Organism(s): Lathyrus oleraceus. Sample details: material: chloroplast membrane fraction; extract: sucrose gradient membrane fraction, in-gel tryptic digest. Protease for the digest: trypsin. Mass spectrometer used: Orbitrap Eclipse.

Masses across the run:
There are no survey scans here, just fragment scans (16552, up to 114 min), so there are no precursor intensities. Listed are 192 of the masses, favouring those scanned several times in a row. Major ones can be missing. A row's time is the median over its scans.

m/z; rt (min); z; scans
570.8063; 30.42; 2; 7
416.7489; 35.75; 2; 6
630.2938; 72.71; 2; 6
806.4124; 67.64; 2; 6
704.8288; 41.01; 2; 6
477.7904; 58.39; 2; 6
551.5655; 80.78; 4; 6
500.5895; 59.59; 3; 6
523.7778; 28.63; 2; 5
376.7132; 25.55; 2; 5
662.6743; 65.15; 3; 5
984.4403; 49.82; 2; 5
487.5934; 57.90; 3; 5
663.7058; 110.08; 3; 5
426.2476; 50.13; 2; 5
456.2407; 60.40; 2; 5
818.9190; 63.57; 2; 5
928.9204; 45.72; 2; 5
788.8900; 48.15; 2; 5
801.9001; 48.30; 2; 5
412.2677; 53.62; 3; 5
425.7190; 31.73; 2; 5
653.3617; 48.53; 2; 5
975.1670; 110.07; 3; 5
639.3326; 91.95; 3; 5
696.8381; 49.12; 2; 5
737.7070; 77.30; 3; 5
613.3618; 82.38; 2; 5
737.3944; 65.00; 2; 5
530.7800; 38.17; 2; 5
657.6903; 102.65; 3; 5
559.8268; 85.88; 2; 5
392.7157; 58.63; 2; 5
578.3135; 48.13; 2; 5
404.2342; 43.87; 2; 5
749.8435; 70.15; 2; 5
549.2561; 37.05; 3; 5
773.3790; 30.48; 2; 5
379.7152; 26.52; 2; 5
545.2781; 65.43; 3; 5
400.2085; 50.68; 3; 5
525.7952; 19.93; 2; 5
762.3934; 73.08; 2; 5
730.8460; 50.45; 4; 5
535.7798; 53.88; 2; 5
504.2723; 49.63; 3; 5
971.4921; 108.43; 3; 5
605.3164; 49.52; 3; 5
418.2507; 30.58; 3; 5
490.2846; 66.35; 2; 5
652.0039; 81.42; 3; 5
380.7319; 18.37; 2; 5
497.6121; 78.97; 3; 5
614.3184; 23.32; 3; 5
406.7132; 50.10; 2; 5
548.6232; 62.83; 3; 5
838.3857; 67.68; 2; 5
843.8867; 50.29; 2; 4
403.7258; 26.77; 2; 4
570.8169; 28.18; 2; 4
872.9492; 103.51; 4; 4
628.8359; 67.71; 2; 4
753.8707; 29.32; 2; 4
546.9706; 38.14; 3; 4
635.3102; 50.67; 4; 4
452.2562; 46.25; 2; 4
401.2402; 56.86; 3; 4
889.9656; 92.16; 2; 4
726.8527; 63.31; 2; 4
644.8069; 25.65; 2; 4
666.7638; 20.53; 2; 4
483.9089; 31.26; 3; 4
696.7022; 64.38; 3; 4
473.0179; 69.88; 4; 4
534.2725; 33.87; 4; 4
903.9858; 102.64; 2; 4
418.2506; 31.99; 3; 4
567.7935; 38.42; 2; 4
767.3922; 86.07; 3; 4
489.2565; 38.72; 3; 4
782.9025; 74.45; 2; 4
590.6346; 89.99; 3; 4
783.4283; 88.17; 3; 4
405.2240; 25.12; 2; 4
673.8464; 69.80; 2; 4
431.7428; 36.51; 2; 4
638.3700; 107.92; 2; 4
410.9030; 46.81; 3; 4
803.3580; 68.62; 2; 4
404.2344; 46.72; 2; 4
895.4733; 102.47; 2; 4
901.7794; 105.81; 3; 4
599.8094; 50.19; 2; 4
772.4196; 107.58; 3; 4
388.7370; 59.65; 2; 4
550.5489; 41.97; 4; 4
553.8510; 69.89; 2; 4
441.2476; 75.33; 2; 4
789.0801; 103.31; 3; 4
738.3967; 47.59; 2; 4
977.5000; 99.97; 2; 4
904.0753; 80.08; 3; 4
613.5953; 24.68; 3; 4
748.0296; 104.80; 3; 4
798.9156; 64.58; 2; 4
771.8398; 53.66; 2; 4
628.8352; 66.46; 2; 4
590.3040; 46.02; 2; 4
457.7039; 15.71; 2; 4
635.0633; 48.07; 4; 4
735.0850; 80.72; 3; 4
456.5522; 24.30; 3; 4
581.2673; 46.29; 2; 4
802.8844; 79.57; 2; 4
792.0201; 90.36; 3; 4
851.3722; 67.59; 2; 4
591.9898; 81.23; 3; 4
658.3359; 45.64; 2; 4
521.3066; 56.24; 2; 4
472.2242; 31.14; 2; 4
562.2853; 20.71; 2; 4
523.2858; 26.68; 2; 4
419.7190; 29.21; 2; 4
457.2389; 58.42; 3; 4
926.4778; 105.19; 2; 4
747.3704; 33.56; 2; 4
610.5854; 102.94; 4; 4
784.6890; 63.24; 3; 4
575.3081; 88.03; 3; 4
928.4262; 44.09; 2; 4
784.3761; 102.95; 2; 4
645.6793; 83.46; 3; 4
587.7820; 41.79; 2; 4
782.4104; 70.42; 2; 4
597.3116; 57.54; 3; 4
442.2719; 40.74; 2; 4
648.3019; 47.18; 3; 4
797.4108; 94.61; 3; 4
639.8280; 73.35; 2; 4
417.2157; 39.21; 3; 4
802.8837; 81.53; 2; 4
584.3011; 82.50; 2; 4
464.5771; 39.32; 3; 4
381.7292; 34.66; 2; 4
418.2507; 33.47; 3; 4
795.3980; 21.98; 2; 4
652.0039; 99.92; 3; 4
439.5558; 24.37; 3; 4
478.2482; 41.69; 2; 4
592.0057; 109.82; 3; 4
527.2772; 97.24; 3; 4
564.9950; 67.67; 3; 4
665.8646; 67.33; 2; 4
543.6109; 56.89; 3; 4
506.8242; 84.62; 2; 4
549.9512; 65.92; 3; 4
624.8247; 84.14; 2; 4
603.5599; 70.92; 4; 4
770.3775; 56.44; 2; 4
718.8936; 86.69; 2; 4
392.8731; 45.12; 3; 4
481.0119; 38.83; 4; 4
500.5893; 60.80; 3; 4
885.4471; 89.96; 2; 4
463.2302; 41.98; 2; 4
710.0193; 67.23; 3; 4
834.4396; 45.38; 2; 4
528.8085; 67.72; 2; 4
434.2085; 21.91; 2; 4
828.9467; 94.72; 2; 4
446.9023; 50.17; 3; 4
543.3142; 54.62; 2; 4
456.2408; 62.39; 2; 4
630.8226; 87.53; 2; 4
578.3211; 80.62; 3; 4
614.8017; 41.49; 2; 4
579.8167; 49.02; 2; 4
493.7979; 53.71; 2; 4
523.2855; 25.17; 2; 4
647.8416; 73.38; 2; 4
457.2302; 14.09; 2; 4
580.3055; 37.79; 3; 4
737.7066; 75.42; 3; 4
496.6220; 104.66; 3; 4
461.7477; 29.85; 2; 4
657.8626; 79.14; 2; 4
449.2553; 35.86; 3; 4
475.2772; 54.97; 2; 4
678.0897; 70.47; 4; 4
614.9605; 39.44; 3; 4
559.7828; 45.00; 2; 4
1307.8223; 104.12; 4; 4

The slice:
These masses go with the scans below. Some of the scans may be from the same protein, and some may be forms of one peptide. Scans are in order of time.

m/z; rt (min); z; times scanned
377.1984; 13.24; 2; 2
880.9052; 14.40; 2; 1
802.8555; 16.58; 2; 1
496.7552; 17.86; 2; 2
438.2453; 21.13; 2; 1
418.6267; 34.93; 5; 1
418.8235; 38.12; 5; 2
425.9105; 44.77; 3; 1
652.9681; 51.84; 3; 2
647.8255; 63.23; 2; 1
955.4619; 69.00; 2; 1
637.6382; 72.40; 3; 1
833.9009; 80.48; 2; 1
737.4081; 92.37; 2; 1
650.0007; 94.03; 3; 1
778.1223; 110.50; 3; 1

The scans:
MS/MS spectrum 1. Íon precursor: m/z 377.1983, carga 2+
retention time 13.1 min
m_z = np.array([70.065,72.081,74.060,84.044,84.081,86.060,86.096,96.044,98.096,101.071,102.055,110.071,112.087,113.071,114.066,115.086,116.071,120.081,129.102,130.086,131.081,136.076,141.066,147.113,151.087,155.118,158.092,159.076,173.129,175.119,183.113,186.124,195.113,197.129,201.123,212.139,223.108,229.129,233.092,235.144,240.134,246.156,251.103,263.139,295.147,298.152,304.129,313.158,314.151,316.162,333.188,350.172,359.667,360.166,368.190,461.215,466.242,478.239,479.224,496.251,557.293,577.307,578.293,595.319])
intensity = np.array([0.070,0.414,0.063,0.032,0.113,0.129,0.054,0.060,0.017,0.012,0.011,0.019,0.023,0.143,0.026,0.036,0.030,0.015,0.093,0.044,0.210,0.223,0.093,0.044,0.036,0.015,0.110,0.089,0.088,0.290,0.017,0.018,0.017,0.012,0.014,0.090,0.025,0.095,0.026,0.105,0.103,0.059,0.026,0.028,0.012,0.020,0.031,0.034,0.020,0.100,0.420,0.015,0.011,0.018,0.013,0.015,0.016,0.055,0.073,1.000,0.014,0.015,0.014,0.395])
Matched peaks: 175.12 (y(1)) | 246.16 (y(2)) | 333.19 (y(3)) | 496.25 (y(4)) | 595.32 (y(5)) | 159.08 (b(2)) | 158.09 (y(1)-17) | 229.13 (y(2)-17) | 316.16 (y(3)-17) | 478.24 (y(4)-18) | 479.22 (y(4)-17) | 577.31 (y(5)-18) | 578.29 (y(5)-17) | 141.07 (b(2)-18) | 240.13 (b(3)-18) | 131.08 (a(2)) | 368.19 (prec-18^2) | 173.13 (int TV-28) | 183.11 (int TV-18) | 201.12 (int TV) | 223.11 (int YS-28) | 233.09 (int YS-18) | 235.14 (int VY-28) | 251.10 (int YS) | 263.14 (int VY) | 350.17 (int VYS) | 72.08 (imm. V) | 74.06 (imm. T) | 112.09 (imm. R-17) | 136.08 (imm. Y)
Peptide matches:
1. GTVYSAR (0.99)

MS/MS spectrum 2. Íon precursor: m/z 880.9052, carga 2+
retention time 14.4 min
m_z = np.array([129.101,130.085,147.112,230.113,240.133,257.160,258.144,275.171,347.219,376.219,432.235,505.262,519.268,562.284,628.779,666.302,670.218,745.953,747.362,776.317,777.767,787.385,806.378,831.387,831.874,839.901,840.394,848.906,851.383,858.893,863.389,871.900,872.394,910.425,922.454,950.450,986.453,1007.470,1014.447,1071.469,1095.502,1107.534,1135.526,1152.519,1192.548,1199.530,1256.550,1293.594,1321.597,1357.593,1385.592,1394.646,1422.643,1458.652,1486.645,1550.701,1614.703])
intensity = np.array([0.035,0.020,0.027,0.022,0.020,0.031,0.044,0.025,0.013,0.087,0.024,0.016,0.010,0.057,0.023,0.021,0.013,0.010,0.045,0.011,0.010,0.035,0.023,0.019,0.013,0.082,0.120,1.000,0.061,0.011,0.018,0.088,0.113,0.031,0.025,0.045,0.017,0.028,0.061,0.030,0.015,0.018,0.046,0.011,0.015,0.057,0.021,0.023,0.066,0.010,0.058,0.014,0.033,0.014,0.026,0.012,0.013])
Matched peaks: 147.11 (y(1)) | 275.17 (y(2)) | 376.22 (y(3)) | 505.26 (y(4)) | 562.28 (y(5)) | 747.36 (y(7)) | 910.43 (y(8)) | 1095.50 (y(10)) | 432.24 (b(3)) | 519.27 (b(4)) | 666.30 (b(5)) | 851.38 (b(7)) | 1014.45 (b(8)) | 1071.47 (b(9)) | 1199.53 (b(10)) | 1256.55 (b(11)) | 628.78 (b(11)^2) | 1385.59 (b(12)) | 1486.65 (b(13)) | 1614.70 (b(14)) | 129.10 (y(1)-18) | 130.09 (y(1)-17) | 257.16 (y(2)-18) | 258.14 (y(2)-17) | 787.39 (b(7)-64) | 950.45 (b(8)-64) | 1007.47 (b(9)-64) | 1135.53 (b(10)-64) | 1192.55 (b(11)-64) | 1321.60 (b(12)-64) | 1422.64 (b(13)-64) | 1550.70 (b(14)-64) | 986.45 (a(8)) | 1357.59 (a(12)) | 1458.65 (a(13)) | 848.91 (prec-64^2) | 871.90 (prec-18^2) | 872.39 (prec-17^2)
Peptide matches:
1. RFQSM(ox)GQYGQGETQK (0.99)

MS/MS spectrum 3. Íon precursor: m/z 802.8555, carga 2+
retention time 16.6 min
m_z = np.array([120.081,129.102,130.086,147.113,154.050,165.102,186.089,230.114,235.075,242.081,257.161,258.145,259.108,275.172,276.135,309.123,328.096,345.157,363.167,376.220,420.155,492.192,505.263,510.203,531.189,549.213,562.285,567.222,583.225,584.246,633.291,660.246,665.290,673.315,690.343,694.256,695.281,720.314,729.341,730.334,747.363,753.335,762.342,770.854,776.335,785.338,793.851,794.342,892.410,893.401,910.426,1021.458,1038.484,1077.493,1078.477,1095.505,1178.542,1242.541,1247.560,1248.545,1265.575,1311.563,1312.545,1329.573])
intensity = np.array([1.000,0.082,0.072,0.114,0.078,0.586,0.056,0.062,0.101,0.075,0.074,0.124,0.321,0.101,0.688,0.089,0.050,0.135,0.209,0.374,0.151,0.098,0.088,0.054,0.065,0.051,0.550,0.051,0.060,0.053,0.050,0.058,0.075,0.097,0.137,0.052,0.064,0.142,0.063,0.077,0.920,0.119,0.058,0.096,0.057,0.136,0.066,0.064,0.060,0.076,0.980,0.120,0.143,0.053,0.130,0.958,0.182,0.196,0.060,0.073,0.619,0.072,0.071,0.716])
Compared with scan 2, the neutral mass is about 156.10 Da lighter. Recurring here: that scan's y(1), y(2), y(3), y(4), y(5), y(7), y(8) and y(10). Moved by the same mass: scan 2's b(3) to 276.14 (b(2) here), b(4) to 363.17 (b(3) here), b(5) to 510.20 (b(4) here), b(7) to 695.28 (b(6) here).
Matched peaks: 147.11 (y(1)) | 275.17 (y(2)) | 376.22 (y(3)) | 505.26 (y(4)) | 562.29 (y(5)) | 690.34 (y(6)) | 747.36 (y(7)) | 910.43 (y(8)) | 1038.48 (y(9)) | 1095.51 (y(10)) | 1242.54 (y(11)) | 1329.57 (y(12)) | 665.29 (y(12)^2) | 276.14 (b(2)) | 363.17 (b(3)) | 510.20 (b(4)) | 567.22 (b(5)) | 695.28 (b(6)) | 129.10 (y(1)-18) | 130.09 (y(1)-17) | 257.16 (y(2)-18) | 258.15 (y(2)-17) | 673.32 (y(6)-17) | 730.33 (y(7)-17) | 892.41 (y(8)-18) | 893.40 (y(8)-17) | 1021.46 (y(9)-17) | 1077.49 (y(10)-18) | 1078.48 (y(10)-17) | 1178.54 (y(11)-64) | 1265.58 (y(12)-64) | 1311.56 (y(12)-18) | 633.29 (y(12)-64^2) | 720.31 (y(13)-18^2) | 259.11 (b(2)-17) | 345.16 (b(3)-18) | 492.19 (b(4)-18) | 549.21 (b(5)-18) | 770.85 (prec-64^2) | 793.85 (prec-18^2) | 794.34 (prec-17^2) | 186.09 (int GQ) | 230.11 (int TQ) | 235.08 (int SM(ox)) | 420.16 (int QSM(ox)G) | 120.08 (imm. F)
Peptide matches:
1. FQSM(ox)GQYGQGETQK (0.99)

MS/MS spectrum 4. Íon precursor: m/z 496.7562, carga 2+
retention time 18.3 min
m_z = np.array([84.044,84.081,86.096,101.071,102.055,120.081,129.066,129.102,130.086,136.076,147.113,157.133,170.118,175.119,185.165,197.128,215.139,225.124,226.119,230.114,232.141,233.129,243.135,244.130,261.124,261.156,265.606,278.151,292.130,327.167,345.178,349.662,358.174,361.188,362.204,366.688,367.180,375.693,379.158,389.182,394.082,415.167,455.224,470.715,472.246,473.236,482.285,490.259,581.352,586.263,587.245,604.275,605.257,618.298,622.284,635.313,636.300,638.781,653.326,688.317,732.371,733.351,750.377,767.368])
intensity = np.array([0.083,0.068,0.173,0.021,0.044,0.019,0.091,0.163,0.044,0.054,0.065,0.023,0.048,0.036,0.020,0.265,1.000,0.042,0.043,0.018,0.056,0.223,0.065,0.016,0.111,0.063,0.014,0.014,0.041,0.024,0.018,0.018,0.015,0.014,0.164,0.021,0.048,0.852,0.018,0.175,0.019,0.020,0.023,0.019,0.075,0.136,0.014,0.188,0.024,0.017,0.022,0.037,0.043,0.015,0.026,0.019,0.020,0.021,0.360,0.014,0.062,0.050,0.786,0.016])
Matched peaks: 147.11 (y(1)) | 261.16 (y(2)) | 362.20 (y(3)) | 490.26 (y(4)) | 653.33 (y(5)) | 327.17 (y(5)^2) | 750.38 (y(6)) | 375.69 (y(6)^2) | 243.14 (b(2)) | 129.10 (y(1)-18) | 130.09 (y(1)-17) | 244.13 (y(2)-17) | 345.18 (y(3)-17) | 473.24 (y(4)-17) | 635.31 (y(5)-18) | 636.30 (y(5)-17) | 733.35 (y(6)-17) | 366.69 (y(6)-18^2) | 367.18 (y(6)-17^2) | 225.12 (b(2)-18) | 102.06 (a(1)) | 215.14 (a(2)) | 230.11 (int QT) | 233.13 (int PY-28) | 261.12 (int PY) | 292.13 (int YQ) | 389.18 (int PYQ) | 604.28 (int PYQTN) | 84.04 (imm. E-18) | 84.08 (imm. K-17) | 86.10 (imm. L/I) | 101.07 (imm. Q) | 136.08 (imm. Y)
Peptide matches:
1. EIPYQTNK (0.99)

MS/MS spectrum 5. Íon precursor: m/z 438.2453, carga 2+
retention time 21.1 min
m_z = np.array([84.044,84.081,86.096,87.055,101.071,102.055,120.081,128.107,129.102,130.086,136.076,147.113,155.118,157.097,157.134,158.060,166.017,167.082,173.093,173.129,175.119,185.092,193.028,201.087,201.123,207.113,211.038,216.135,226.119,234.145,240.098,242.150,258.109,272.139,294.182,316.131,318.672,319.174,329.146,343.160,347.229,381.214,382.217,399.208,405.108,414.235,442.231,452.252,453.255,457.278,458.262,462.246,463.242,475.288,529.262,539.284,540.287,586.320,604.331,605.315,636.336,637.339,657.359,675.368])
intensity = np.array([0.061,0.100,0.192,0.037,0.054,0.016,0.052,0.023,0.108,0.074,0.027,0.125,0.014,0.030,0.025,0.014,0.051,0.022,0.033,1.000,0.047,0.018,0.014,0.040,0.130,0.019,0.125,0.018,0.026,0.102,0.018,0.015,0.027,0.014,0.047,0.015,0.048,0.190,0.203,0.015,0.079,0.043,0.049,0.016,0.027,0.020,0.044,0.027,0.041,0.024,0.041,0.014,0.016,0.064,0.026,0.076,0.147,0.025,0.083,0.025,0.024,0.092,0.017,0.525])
Matched peaks: 147.11 (y(1)) | 234.15 (y(2)) | 347.23 (y(3)) | 475.29 (y(4)) | 604.33 (y(5)) | 675.37 (y(6)) | 201.12 (b(2)) | 529.26 (b(5)) | 129.10 (y(1)-18) | 130.09 (y(1)-17) | 216.14 (y(2)-18) | 457.28 (y(4)-18) | 458.26 (y(4)-17) | 586.32 (y(5)-18) | 657.36 (y(6)-18) | 173.13 (a(2)) | 173.09 (int AE-28) | 201.09 (int AE) | 240.10 (int EQ-18) | 242.15 (int QI) | 258.11 (int EQ) | 329.15 (int AEQ) | 442.23 (int LAEQ) | 84.04 (imm. E-18) | 84.08 (imm. K-17) | 86.10 (imm. L/I) | 101.07 (imm. Q) | 102.06 (imm. E)
Peptide matches:
1. SLAEQISK (0.99)

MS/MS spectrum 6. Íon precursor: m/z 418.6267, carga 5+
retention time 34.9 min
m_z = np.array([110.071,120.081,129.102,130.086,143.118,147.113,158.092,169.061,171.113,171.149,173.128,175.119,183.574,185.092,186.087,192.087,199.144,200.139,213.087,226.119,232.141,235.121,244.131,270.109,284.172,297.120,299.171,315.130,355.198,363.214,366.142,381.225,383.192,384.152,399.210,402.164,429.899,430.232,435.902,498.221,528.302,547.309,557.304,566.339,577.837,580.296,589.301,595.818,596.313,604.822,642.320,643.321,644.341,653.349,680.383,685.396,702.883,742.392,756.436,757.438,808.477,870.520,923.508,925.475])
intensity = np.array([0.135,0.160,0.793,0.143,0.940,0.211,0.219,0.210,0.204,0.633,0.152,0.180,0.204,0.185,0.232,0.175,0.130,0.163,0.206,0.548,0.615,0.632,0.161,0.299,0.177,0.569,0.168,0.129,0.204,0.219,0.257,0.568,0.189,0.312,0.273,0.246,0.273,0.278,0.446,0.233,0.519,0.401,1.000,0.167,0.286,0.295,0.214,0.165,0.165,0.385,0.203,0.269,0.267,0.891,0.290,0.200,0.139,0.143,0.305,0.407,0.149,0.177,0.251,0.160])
Matched peaks: 147.11 (y(1)) | 284.17 (y(2)) | 381.23 (y(3)) | 566.34 (y(5)) | 680.38 (y(6)) | 808.48 (y(7)) | 923.51 (y(8)) | 547.31 (y(10)^2) | 604.82 (y(11)^2) | 653.35 (y(12)^2) | 435.90 (y(12)^3) | 702.88 (y(13)^2) | 315.13 (b(3)) | 402.16 (b(4)) | 129.10 (y(1)-18) | 130.09 (y(1)-17) | 363.21 (y(3)-18) | 595.82 (y(11)-18^2) | 596.31 (y(11)-17^2) | 644.34 (y(12)-18^2) | 169.06 (b(2)-18) | 297.12 (b(3)-18) | 384.15 (b(4)-18) | 498.22 (b(5)-17) | 270.11 (int PDG) | 383.19 (int PDGI) | 110.07 (imm. H)
Peptide matches:
1. EGQSIGIVPDGIDKNGKPHK (0.99)

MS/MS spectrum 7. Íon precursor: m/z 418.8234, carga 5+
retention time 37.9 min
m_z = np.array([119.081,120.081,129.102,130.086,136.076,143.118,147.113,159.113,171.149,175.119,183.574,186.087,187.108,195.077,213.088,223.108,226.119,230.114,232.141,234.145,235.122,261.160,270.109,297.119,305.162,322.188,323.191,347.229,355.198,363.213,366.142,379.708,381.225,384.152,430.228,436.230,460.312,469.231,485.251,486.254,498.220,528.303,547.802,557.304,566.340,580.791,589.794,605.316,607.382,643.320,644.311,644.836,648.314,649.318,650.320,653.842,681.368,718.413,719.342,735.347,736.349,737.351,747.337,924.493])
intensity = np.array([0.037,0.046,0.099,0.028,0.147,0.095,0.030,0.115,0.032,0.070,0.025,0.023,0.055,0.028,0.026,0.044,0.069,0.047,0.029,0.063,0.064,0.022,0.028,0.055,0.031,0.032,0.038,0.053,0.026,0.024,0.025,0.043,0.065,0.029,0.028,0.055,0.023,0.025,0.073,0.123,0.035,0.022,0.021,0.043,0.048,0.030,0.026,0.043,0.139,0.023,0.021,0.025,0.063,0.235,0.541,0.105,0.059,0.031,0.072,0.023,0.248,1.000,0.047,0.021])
Compared with scan 6, the neutral mass is about 0.98 Da heavier. The peaks in common include that scan's y(1), y(3) and y(5). Shifted by that mass, divided by the ion's charge: that scan's y(6) to 681.37, y(8) to 924.49, y(10)^2 to 547.80, y(11)^2 to 605.32, y(12)^2 to 653.84.
Matched peaks: 147.11 (y(1)) | 381.23 (y(3)) | 566.34 (y(5)) | 681.37 (y(6)) | 924.49 (y(8)) | 547.80 (y(10)^2) | 605.32 (y(11)^2) | 653.84 (y(12)^2) | 436.23 (y(12)^3) | 129.10 (y(1)-18) | 130.09 (y(1)-17) | 363.21 (y(3)-18) | 644.84 (y(12)-18^2) | 297.12 (b(3)-18) | 384.15 (b(4)-18) | 498.22 (b(5)-17)
Peptide matches:
1. EGQSIGIVPDGIDKN(deam)GKPHK (0.90)

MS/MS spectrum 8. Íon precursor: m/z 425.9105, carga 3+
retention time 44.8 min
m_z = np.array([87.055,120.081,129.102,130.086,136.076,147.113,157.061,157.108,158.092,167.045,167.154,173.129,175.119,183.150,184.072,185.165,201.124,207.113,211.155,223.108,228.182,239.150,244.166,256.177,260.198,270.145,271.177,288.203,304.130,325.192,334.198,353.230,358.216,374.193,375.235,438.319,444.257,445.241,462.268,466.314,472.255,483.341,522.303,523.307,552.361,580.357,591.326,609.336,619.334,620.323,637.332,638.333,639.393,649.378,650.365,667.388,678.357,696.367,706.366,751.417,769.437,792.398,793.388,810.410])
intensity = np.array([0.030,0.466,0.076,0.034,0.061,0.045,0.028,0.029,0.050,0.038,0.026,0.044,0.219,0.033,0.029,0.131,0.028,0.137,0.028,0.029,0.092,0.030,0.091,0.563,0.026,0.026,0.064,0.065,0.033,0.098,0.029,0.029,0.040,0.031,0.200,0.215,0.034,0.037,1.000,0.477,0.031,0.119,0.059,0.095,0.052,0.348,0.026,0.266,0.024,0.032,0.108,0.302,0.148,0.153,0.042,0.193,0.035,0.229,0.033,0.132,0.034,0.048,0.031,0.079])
Matched peaks: 175.12 (y(1)) | 288.20 (y(2)) | 375.24 (y(3)) | 462.27 (y(4)) | 609.34 (y(5)) | 696.37 (y(6)) | 810.41 (y(7)) | 256.18 (b(2)) | 353.23 (b(3)) | 466.31 (b(4)) | 580.36 (b(5)) | 667.39 (b(6)) | 334.20 (b(6)^2) | 157.11 (y(1)-18) | 158.09 (y(1)-17) | 271.18 (y(2)-17) | 444.26 (y(4)-18) | 445.24 (y(4)-17) | 591.33 (y(5)-18) | 678.36 (y(6)-18) | 792.40 (y(7)-18) | 793.39 (y(7)-17) | 239.15 (b(2)-17) | 120.08 (b(2)-17^2) | 649.38 (b(6)-18) | 650.37 (b(6)-17) | 325.19 (b(6)-18^2) | 228.18 (a(2)) | 438.32 (a(4)) | 552.36 (a(5)) | 639.39 (a(6)) | 173.13 (int SI-28) | 201.12 (int SI) | 87.06 (imm. N)
Peptide matches:
1. RVPLNSFSSIR (0.99)

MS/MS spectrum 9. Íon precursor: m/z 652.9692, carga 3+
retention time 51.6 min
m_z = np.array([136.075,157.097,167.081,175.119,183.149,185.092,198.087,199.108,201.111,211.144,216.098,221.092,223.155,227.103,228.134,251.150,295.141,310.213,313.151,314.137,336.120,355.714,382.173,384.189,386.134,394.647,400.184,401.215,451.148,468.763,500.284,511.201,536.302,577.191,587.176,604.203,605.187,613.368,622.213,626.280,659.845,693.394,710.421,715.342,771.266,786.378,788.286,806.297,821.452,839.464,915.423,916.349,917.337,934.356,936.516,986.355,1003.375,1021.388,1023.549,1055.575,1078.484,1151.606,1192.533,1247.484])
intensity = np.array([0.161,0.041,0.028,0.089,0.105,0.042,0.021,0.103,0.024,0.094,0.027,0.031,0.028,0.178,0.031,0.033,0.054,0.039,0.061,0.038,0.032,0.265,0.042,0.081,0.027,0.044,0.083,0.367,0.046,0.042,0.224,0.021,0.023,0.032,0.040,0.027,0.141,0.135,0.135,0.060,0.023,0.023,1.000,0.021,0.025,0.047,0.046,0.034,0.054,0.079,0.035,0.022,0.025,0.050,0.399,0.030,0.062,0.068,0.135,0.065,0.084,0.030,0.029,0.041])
Matched peaks: 175.12 (y(1)) | 401.22 (y(3)) | 201.11 (y(3)^2) | 500.28 (y(4)) | 613.37 (y(5)) | 710.42 (y(6)) | 355.71 (y(6)^2) | 839.46 (y(7)) | 936.52 (y(8)) | 468.76 (y(8)^2) | 1023.55 (y(9)) | 1151.61 (y(10)) | 221.09 (b(2)) | 336.12 (b(3)) | 451.15 (b(4)) | 622.21 (b(6)) | 806.30 (b(8)) | 934.36 (b(9)) | 1021.39 (b(10)) | 1247.48 (b(12)) | 384.19 (y(3)-17) | 693.39 (y(6)-17) | 821.45 (y(7)-18) | 604.20 (b(6)-18) | 605.19 (b(6)-17) | 788.29 (b(8)-18) | 916.35 (b(9)-18) | 917.34 (b(9)-17) | 1003.38 (b(10)-18) | 157.10 (int PS-28) | 167.08 (int PS-18) | 183.15 (int PL-28) | 185.09 (int PS) | 198.09 (int SQ-18) | 199.11 (int PE-28) | 211.14 (int PL) | 216.10 (int SQ) | 227.10 (int PE) | 295.14 (int PSQ-18) | 310.21 (int PLV) | 313.15 (int PSQ) | 314.14 (int SPE) | 400.18 (int PSQS) | 626.28 (int PSQSPE) | 136.08 (imm. Y)
Peptide matches:
1. YGDDGNPSQSPEPLVPER (0.99)

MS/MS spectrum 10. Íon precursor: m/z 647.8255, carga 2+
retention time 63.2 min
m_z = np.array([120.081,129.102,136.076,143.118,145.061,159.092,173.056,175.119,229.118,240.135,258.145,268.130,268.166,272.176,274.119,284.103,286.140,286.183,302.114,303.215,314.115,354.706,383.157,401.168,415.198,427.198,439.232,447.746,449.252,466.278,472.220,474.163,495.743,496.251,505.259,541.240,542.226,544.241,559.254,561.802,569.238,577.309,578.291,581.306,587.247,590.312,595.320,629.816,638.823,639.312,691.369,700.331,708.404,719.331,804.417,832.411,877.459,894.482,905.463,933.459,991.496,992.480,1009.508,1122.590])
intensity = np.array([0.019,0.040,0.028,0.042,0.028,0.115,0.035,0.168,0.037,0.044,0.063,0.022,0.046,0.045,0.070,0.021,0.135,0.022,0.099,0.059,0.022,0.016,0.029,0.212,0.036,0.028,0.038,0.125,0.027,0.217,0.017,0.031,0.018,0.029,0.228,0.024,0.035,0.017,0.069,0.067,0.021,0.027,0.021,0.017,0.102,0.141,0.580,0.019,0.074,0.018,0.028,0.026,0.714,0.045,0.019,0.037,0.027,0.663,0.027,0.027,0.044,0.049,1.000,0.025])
Matched peaks: 175.12 (y(1)) | 303.22 (y(2)) | 466.28 (y(3)) | 595.32 (y(4)) | 708.40 (y(5)) | 354.71 (y(5)^2) | 894.48 (y(6)) | 447.75 (y(6)^2) | 1009.51 (y(7)) | 505.26 (y(7)^2) | 1122.59 (y(8)) | 561.80 (y(8)^2) | 590.31 (y(9)^2) | 173.06 (b(2)) | 286.14 (b(3)) | 401.17 (b(4)) | 587.25 (b(5)) | 700.33 (b(6)) | 449.25 (y(3)-17) | 577.31 (y(4)-18) | 578.29 (y(4)-17) | 877.46 (y(6)-17) | 439.23 (y(6)-17^2) | 991.50 (y(7)-18) | 992.48 (y(7)-17) | 496.25 (y(7)-18^2) | 581.31 (y(9)-18^2) | 268.13 (b(3)-18) | 383.16 (b(4)-18) | 569.24 (b(5)-18) | 145.06 (a(2)) | 258.15 (a(3)) | 559.25 (a(5)) | 638.82 (prec-18^2) | 639.31 (prec-17^2) | 229.12 (int ID) | 274.12 (int DW-28) | 302.11 (int DW) | 415.20 (int IDW) | 472.22 (int GIDW) | 544.24 (int DWIE) | 136.08 (imm. Y) | 159.09 (imm. W)
Peptide matches:
1. DGIDWIEYKR (0.99)

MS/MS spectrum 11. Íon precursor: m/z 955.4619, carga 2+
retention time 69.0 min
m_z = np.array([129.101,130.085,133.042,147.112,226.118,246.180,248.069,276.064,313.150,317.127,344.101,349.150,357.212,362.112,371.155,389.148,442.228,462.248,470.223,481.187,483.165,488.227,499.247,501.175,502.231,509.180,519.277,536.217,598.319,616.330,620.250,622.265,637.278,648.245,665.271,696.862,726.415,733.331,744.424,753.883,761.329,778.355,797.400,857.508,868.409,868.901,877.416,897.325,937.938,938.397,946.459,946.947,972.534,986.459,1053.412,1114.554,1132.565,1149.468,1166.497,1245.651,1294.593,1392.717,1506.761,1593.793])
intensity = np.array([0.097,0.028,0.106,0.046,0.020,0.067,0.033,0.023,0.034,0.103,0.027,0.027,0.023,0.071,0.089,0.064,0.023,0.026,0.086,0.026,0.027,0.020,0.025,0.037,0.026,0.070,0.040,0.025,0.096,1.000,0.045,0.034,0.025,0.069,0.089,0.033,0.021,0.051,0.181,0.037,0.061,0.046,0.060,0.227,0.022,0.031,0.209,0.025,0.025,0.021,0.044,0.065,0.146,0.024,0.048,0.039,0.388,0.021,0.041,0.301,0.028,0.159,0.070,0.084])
Matched peaks: 147.11 (y(1)) | 246.18 (y(2)) | 519.28 (y(5)) | 616.33 (y(6)) | 744.42 (y(7)) | 857.51 (y(8)) | 972.53 (y(9)) | 1132.57 (y(10)) | 1245.65 (y(11)) | 1392.72 (y(12)) | 696.86 (y(12)^2) | 1506.76 (y(13)) | 753.88 (y(13)^2) | 1593.79 (y(14)) | 797.40 (y(14)^2) | 877.42 (y(15)^2) | 317.13 (b(3)) | 665.27 (b(6)) | 778.36 (b(7)) | 1053.41 (b(9)) | 1166.50 (b(10)) | 1294.59 (b(11)) | 130.09 (y(1)-17) | 357.21 (y(3)-18) | 598.32 (y(6)-18) | 726.42 (y(7)-18) | 1114.55 (y(10)-18) | 868.41 (y(15)-18^2) | 868.90 (y(15)-17^2) | 501.18 (b(5)-17) | 648.25 (b(6)-17) | 761.33 (b(7)-17) | 1149.47 (b(10)-17) | 129.10 (a(2)) | 637.28 (a(6)) | 946.46 (prec-18^2) | 946.95 (prec-17^2) | 248.07 (int C(cam)S) | 276.06 (int C(cam)D) | 344.10 (int C(cam)SN-18) | 349.15 (int SNF) | 362.11 (int C(cam)SN) | 371.16 (int PGSE) | 389.15 (int LC(cam)D) | 470.22 (int PGSEV) | 502.23 (int LC(cam)DL) | 509.18 (int C(cam)SNF) | 536.22 (int FLC(cam)D) | 133.04 (imm. C(cam))
Peptide matches:
1. GVC(cam)SNFLC(cam)DLKPGSEVK (0.99)

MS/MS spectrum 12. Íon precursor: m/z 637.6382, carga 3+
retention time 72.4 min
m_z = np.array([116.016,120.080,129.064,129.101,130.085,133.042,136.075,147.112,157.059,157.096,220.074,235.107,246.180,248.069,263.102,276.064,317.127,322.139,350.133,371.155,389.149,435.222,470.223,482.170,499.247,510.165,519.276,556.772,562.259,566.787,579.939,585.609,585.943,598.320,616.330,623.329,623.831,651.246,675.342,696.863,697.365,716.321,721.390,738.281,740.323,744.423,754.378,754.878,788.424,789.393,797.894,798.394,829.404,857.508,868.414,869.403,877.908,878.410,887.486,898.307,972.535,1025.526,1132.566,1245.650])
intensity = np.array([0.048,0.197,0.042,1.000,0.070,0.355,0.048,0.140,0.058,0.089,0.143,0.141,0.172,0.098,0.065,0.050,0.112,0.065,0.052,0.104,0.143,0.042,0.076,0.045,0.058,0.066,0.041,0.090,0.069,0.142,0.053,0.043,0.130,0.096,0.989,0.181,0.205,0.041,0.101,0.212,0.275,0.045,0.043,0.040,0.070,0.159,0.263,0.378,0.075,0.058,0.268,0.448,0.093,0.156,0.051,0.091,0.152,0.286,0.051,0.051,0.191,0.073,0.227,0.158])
Relative to scan 11, the neutral mass is about 0.98 Da heavier. Recurring here: scan 11's y(5), y(6), y(7), y(8), y(9), y(10), y(11) and y(12)^2. Shifted by that mass, divided by the ion's charge: that scan's y(13)^2 to 754.38, y(14)^2 to 797.89, y(15)^2 to 877.91.
Matched peaks: 147.11 (y(1)) | 246.18 (y(2)) | 519.28 (y(5)) | 616.33 (y(6)) | 744.42 (y(7)) | 857.51 (y(8)) | 972.54 (y(9)) | 1132.57 (y(10)) | 566.79 (y(10)^2) | 1245.65 (y(11)) | 623.33 (y(11)^2) | 696.86 (y(12)^2) | 754.38 (y(13)^2) | 797.89 (y(14)^2) | 877.91 (y(15)^2) | 585.61 (y(15)^3) | 157.10 (b(2)) | 317.13 (b(3)) | 130.09 (y(1)-17) | 598.32 (y(6)-18) | 716.32 (b(13)-18^2) | 129.10 (a(2)) | 220.07 (int C(cam)S-28) | 235.11 (int N(deam)F-28) | 248.07 (int C(cam)S) | 263.10 (int N(deam)F) | 276.06 (int C(cam)D) | 350.13 (int SN(deam)F) | 371.16 (int PGSE) | 389.15 (int LC(cam)D) | 470.22 (int PGSEV) | 510.17 (int C(cam)SN(deam)F) | 120.08 (imm. F) | 133.04 (imm. C(cam)) | 623.83 (y(11)^2 iso1) | 697.37 (y(12)^2 iso1) | 754.88 (y(13)^2 iso1) | 798.39 (y(14)^2 iso1) | 878.41 (y(15)^2 iso1)
Peptide matches:
1. GVC(cam)SN(deam)FLC(cam)DLKPGSEVK (0.98)

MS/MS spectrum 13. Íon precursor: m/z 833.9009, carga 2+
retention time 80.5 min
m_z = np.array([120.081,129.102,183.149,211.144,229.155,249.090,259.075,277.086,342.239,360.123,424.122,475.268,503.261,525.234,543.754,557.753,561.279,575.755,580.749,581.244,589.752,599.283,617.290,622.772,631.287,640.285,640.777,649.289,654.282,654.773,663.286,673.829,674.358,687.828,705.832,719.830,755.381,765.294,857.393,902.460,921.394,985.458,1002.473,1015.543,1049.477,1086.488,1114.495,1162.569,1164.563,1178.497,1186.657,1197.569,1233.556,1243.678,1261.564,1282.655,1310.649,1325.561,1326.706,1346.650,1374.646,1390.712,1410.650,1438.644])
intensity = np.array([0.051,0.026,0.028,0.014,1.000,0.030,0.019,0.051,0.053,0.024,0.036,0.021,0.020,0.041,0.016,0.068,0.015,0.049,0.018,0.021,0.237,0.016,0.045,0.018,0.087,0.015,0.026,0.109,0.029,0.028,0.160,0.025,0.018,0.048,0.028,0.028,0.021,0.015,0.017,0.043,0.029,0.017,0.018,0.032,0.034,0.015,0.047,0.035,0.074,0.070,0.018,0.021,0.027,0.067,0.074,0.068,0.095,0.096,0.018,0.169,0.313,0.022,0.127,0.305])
Matched peaks: 229.16 (y(2)) | 342.24 (y(3)) | 1186.66 (y(10)) | 1243.68 (y(11)) | 1390.71 (y(12)) | 277.09 (b(2)) | 424.12 (b(3)) | 765.29 (b(7)) | 921.39 (b(8)) | 525.23 (b(9)^2) | 1178.50 (b(10)) | 589.75 (b(10)^2) | 1325.56 (b(11)) | 663.29 (b(11)^2) | 1438.64 (b(12)) | 719.83 (b(12)^2) | 211.14 (y(2)-18) | 259.08 (b(2)-18) | 360.12 (b(3)-64) | 857.39 (b(8)-64) | 985.46 (b(9)-64) | 1114.50 (b(10)-64) | 580.75 (b(10)-18^2) | 581.24 (b(10)-17^2) | 1261.56 (b(11)-64) | 654.28 (b(11)-18^2) | 654.77 (b(11)-17^2) | 1374.65 (b(12)-64) | 249.09 (a(2)) | 1410.65 (a(12)) | 561.28 (int RQEF) | 120.08 (imm. F)
Peptide matches:
1. M(ox)EM(ox)GGNLRQEFLPL (0.99)

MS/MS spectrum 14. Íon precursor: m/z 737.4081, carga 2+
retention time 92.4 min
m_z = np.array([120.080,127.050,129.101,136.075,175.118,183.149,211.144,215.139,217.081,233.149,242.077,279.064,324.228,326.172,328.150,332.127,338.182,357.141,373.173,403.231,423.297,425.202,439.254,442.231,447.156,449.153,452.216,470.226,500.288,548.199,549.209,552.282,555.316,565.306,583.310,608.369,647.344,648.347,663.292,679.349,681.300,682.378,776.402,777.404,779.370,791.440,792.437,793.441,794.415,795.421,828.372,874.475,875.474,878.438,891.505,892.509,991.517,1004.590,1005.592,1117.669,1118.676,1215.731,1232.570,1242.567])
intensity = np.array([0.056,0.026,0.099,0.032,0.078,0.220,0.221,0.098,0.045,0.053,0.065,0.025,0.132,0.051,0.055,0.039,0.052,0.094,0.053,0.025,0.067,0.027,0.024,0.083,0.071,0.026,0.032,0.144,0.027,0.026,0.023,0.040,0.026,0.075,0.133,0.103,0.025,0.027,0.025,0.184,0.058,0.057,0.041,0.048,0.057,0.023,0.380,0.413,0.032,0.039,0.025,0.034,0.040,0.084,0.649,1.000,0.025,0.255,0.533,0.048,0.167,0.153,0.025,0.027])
Matched peaks: 175.12 (y(1)) | 338.18 (y(2)) | 565.31 (y(4)) | 679.35 (y(5)) | 792.44 (y(6)) | 891.51 (y(7)) | 1004.59 (y(8)) | 1117.67 (y(9)) | 357.14 (b(4)) | 470.23 (b(5)) | 583.31 (b(6)) | 682.38 (b(7)) | 874.48 (y(7)-17) | 127.05 (b(2)-18) | 242.08 (b(3)-18) | 452.22 (b(5)-18) | 442.23 (a(5)) | 555.32 (a(6)) | 324.23 (int PLI) | 326.17 (int DPL) | 423.30 (int PLIV) | 439.25 (int DPLI) | 136.08 (imm. Y)
Peptide matches:
1. GSDPLIVLNNLYR (0.99)

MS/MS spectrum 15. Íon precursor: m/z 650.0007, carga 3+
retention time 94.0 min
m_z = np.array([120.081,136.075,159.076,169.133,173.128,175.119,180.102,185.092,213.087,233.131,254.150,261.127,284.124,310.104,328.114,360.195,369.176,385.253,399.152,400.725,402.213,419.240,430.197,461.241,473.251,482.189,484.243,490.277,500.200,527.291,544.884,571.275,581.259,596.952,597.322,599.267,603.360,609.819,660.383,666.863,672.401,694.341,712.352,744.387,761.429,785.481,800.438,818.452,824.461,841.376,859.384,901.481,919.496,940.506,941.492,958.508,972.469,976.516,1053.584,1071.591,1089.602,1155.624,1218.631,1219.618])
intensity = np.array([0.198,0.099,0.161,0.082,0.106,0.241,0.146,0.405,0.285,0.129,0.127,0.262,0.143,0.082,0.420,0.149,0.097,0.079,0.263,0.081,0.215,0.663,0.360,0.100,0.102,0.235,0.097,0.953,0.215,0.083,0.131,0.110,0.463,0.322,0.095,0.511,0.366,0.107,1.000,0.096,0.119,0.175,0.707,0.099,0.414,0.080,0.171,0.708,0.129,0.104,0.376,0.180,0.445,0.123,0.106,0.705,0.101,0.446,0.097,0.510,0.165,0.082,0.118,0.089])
Matched peaks: 175.12 (y(1)) | 419.24 (y(3)) | 490.28 (y(4)) | 603.36 (y(5)) | 660.38 (y(6)) | 761.43 (y(7)) | 818.45 (y(8)) | 919.50 (y(9)) | 976.52 (y(10)) | 1089.60 (y(11)) | 213.09 (b(2)) | 328.11 (b(3)) | 399.15 (b(4)) | 500.20 (b(5)) | 599.27 (b(6)) | 712.35 (b(7)) | 859.38 (b(8)) | 972.47 (b(9)) | 402.21 (y(3)-17) | 473.25 (y(4)-17) | 800.44 (y(8)-18) | 400.73 (y(8)-18^2) | 901.48 (y(9)-18) | 958.51 (y(10)-18) | 1071.59 (y(11)-18) | 1218.63 (y(12)-18) | 1219.62 (y(12)-17) | 609.82 (y(12)-18^2) | 310.10 (b(3)-18) | 482.19 (b(5)-18) | 581.26 (b(6)-18) | 694.34 (b(7)-18) | 841.38 (b(8)-18) | 185.09 (a(2)) | 571.28 (a(6)) | 159.08 (int GT) | 233.13 (int IM(ox)-28) | 261.13 (int IM(ox)) | 284.12 (int PN(deam)A) | 360.20 (int VIM(ox)) | 461.24 (int TVIM(ox)) | 484.24 (int PN(deam)ATV) | 597.32 (int PN(deam)ATVI) | 120.08 (imm. F)
Peptide matches:
1. DPN(deam)ATVIM(ox)LGTGTGIAPFR (0.98)

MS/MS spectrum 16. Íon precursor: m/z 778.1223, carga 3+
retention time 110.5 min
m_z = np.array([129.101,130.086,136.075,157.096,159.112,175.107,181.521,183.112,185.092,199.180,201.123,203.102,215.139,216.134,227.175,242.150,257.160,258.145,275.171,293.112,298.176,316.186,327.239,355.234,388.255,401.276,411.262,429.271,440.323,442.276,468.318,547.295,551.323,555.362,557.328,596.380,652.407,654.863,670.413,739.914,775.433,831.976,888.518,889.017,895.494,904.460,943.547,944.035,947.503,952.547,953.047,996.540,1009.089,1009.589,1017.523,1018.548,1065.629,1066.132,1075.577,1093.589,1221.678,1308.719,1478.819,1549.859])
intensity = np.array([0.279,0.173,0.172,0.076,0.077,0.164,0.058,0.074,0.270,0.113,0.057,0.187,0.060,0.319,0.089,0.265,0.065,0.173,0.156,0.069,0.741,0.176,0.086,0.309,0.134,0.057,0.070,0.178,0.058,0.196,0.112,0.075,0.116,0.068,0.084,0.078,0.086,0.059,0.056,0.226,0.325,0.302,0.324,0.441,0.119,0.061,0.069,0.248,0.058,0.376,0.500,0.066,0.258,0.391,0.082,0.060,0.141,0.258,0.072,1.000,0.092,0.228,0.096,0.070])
Matched peaks: 275.17 (y(2)) | 388.26 (y(3)) | 551.32 (y(4)) | 895.49 (y(8)) | 996.54 (y(9)) | 1093.59 (y(10)) | 547.30 (y(10)^2) | 1221.68 (y(11)) | 1308.72 (y(12)) | 654.86 (y(12)^2) | 1478.82 (y(14)) | 739.91 (y(14)^2) | 1549.86 (y(15)) | 775.43 (y(15)^2) | 831.98 (y(16)^2) | 888.52 (y(17)^2) | 952.55 (y(18)^2) | 1009.09 (y(19)^2) | 1065.63 (y(20)^2) | 203.10 (b(2)) | 316.19 (b(3)) | 429.27 (b(4)) | 557.33 (b(5)) | 670.41 (b(6)) | 129.10 (y(1)-18) | 130.09 (y(1)-17) | 257.16 (y(2)-18) | 258.15 (y(2)-17) | 1075.58 (y(10)-18) | 943.55 (y(18)-18^2) | 944.04 (y(18)-17^2) | 185.09 (b(2)-18) | 298.18 (b(3)-18) | 411.26 (b(4)-18) | 652.41 (b(6)-18) | 175.11 (a(2)) | 401.28 (a(4)) | 183.11 (int IS-18) | 199.18 (int LL-28) | 201.12 (int IS) | 215.14 (int TL) | 216.13 (int SK) | 227.18 (int LL) | 242.15 (int LQ) | 355.23 (int LLQ) | 468.32 (int LLQL) | 136.08 (imm. Y) | 889.02 (y(17)^2 iso1) | 953.05 (y(18)^2 iso1) | 1009.59 (y(19)^2 iso1) | 1066.13 (y(20)^2 iso1)
Peptide matches:
1. TTLLQLLAGISKPTSGSIYIQK (0.99)

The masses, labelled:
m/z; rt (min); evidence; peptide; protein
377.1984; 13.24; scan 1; GTVYSAR; DNA gyrase subunit A, chloroplastic/mitochondrial (A0A9D4W3W8)
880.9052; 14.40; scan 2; RFQSM(ox)GQYGQGETQK; LOW protein: ammonium transporter 1-like protein (A0A9D4WAY2)
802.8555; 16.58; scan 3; FQSM(ox)GQYGQGETQK; LOW protein: ammonium transporter 1-like protein (A0A9D4WAY2)
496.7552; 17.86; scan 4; EIPYQTNK; DNA gyrase subunit A, chloroplastic/mitochondrial (A0A9D4W3W8)
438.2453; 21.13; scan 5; SLAEQISK; DNA gyrase subunit A, chloroplastic/mitochondrial (A0A9D4W3W8)
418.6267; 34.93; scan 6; EGQSIGIVPDGIDKNGKPHK; PETH
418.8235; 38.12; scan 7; EGQSIGIVPDGIDKN(deam)GKPHK; PETH
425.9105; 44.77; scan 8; RVPLNSFSSIR; DNA gyrase subunit A, chloroplastic/mitochondrial (A0A9D4W3W8)
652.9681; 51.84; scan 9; YGDDGNPSQSPEPLVPER; ABC transporter I member 11 (A0A9D4Y1D5)
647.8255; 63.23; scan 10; DGIDWIEYKR; PETH
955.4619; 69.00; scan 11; GVC(cam)SNFLC(cam)DLKPGSEVK; PETH
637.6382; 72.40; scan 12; GVC(cam)SN(deam)FLC(cam)DLKPGSEVK; PETH
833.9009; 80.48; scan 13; M(ox)EM(ox)GGNLRQEFLPL; ABC transporter I member 11 (A0A9D4Y1D5)
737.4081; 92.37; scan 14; GSDPLIVLNNLYR; DNA gyrase subunit A, chloroplastic/mitochondrial (A0A9D4W3W8)
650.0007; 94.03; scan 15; DPN(deam)ATVIM(ox)LGTGTGIAPFR; PETH
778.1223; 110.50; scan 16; TTLLQLLAGISKPTSGSIYIQK; ABC transporter I member 11 (A0A9D4Y1D5)

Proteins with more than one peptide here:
- Scans 1, 4, 5, 8 and 14: 5 peptides of DNA gyrase subunit A, chloroplastic/mitochondrial (KIW84_061240, A0A9D4W3W8). These scans cover residues 355-362, 402-414, 538-545, 656-662 and 716-726 of its 942 residues.
- Scans 2 and 3: 2 peptides of LOW protein: ammonium transporter 1-like protein (KIW84_063833, A0A9D4WAY2). These scans cover residues 176-190 of its 313 residues.
- Scans 6, 7, 10, 11, 12 and 15: 4 peptides of Ferredoxin--NADP reductase, leaf isozyme, chloroplastic (PETH, P10933). These scans cover residues 118-137, 176-192, 206-224 and 338-347 of its 360 residues.
- Scans 9, 13 and 16: 3 peptides of ABC transporter I member 11 (KIW84_035469, A0A9D4Y1D5). These scans cover residues 107-146 and 280-293 of its 293 residues.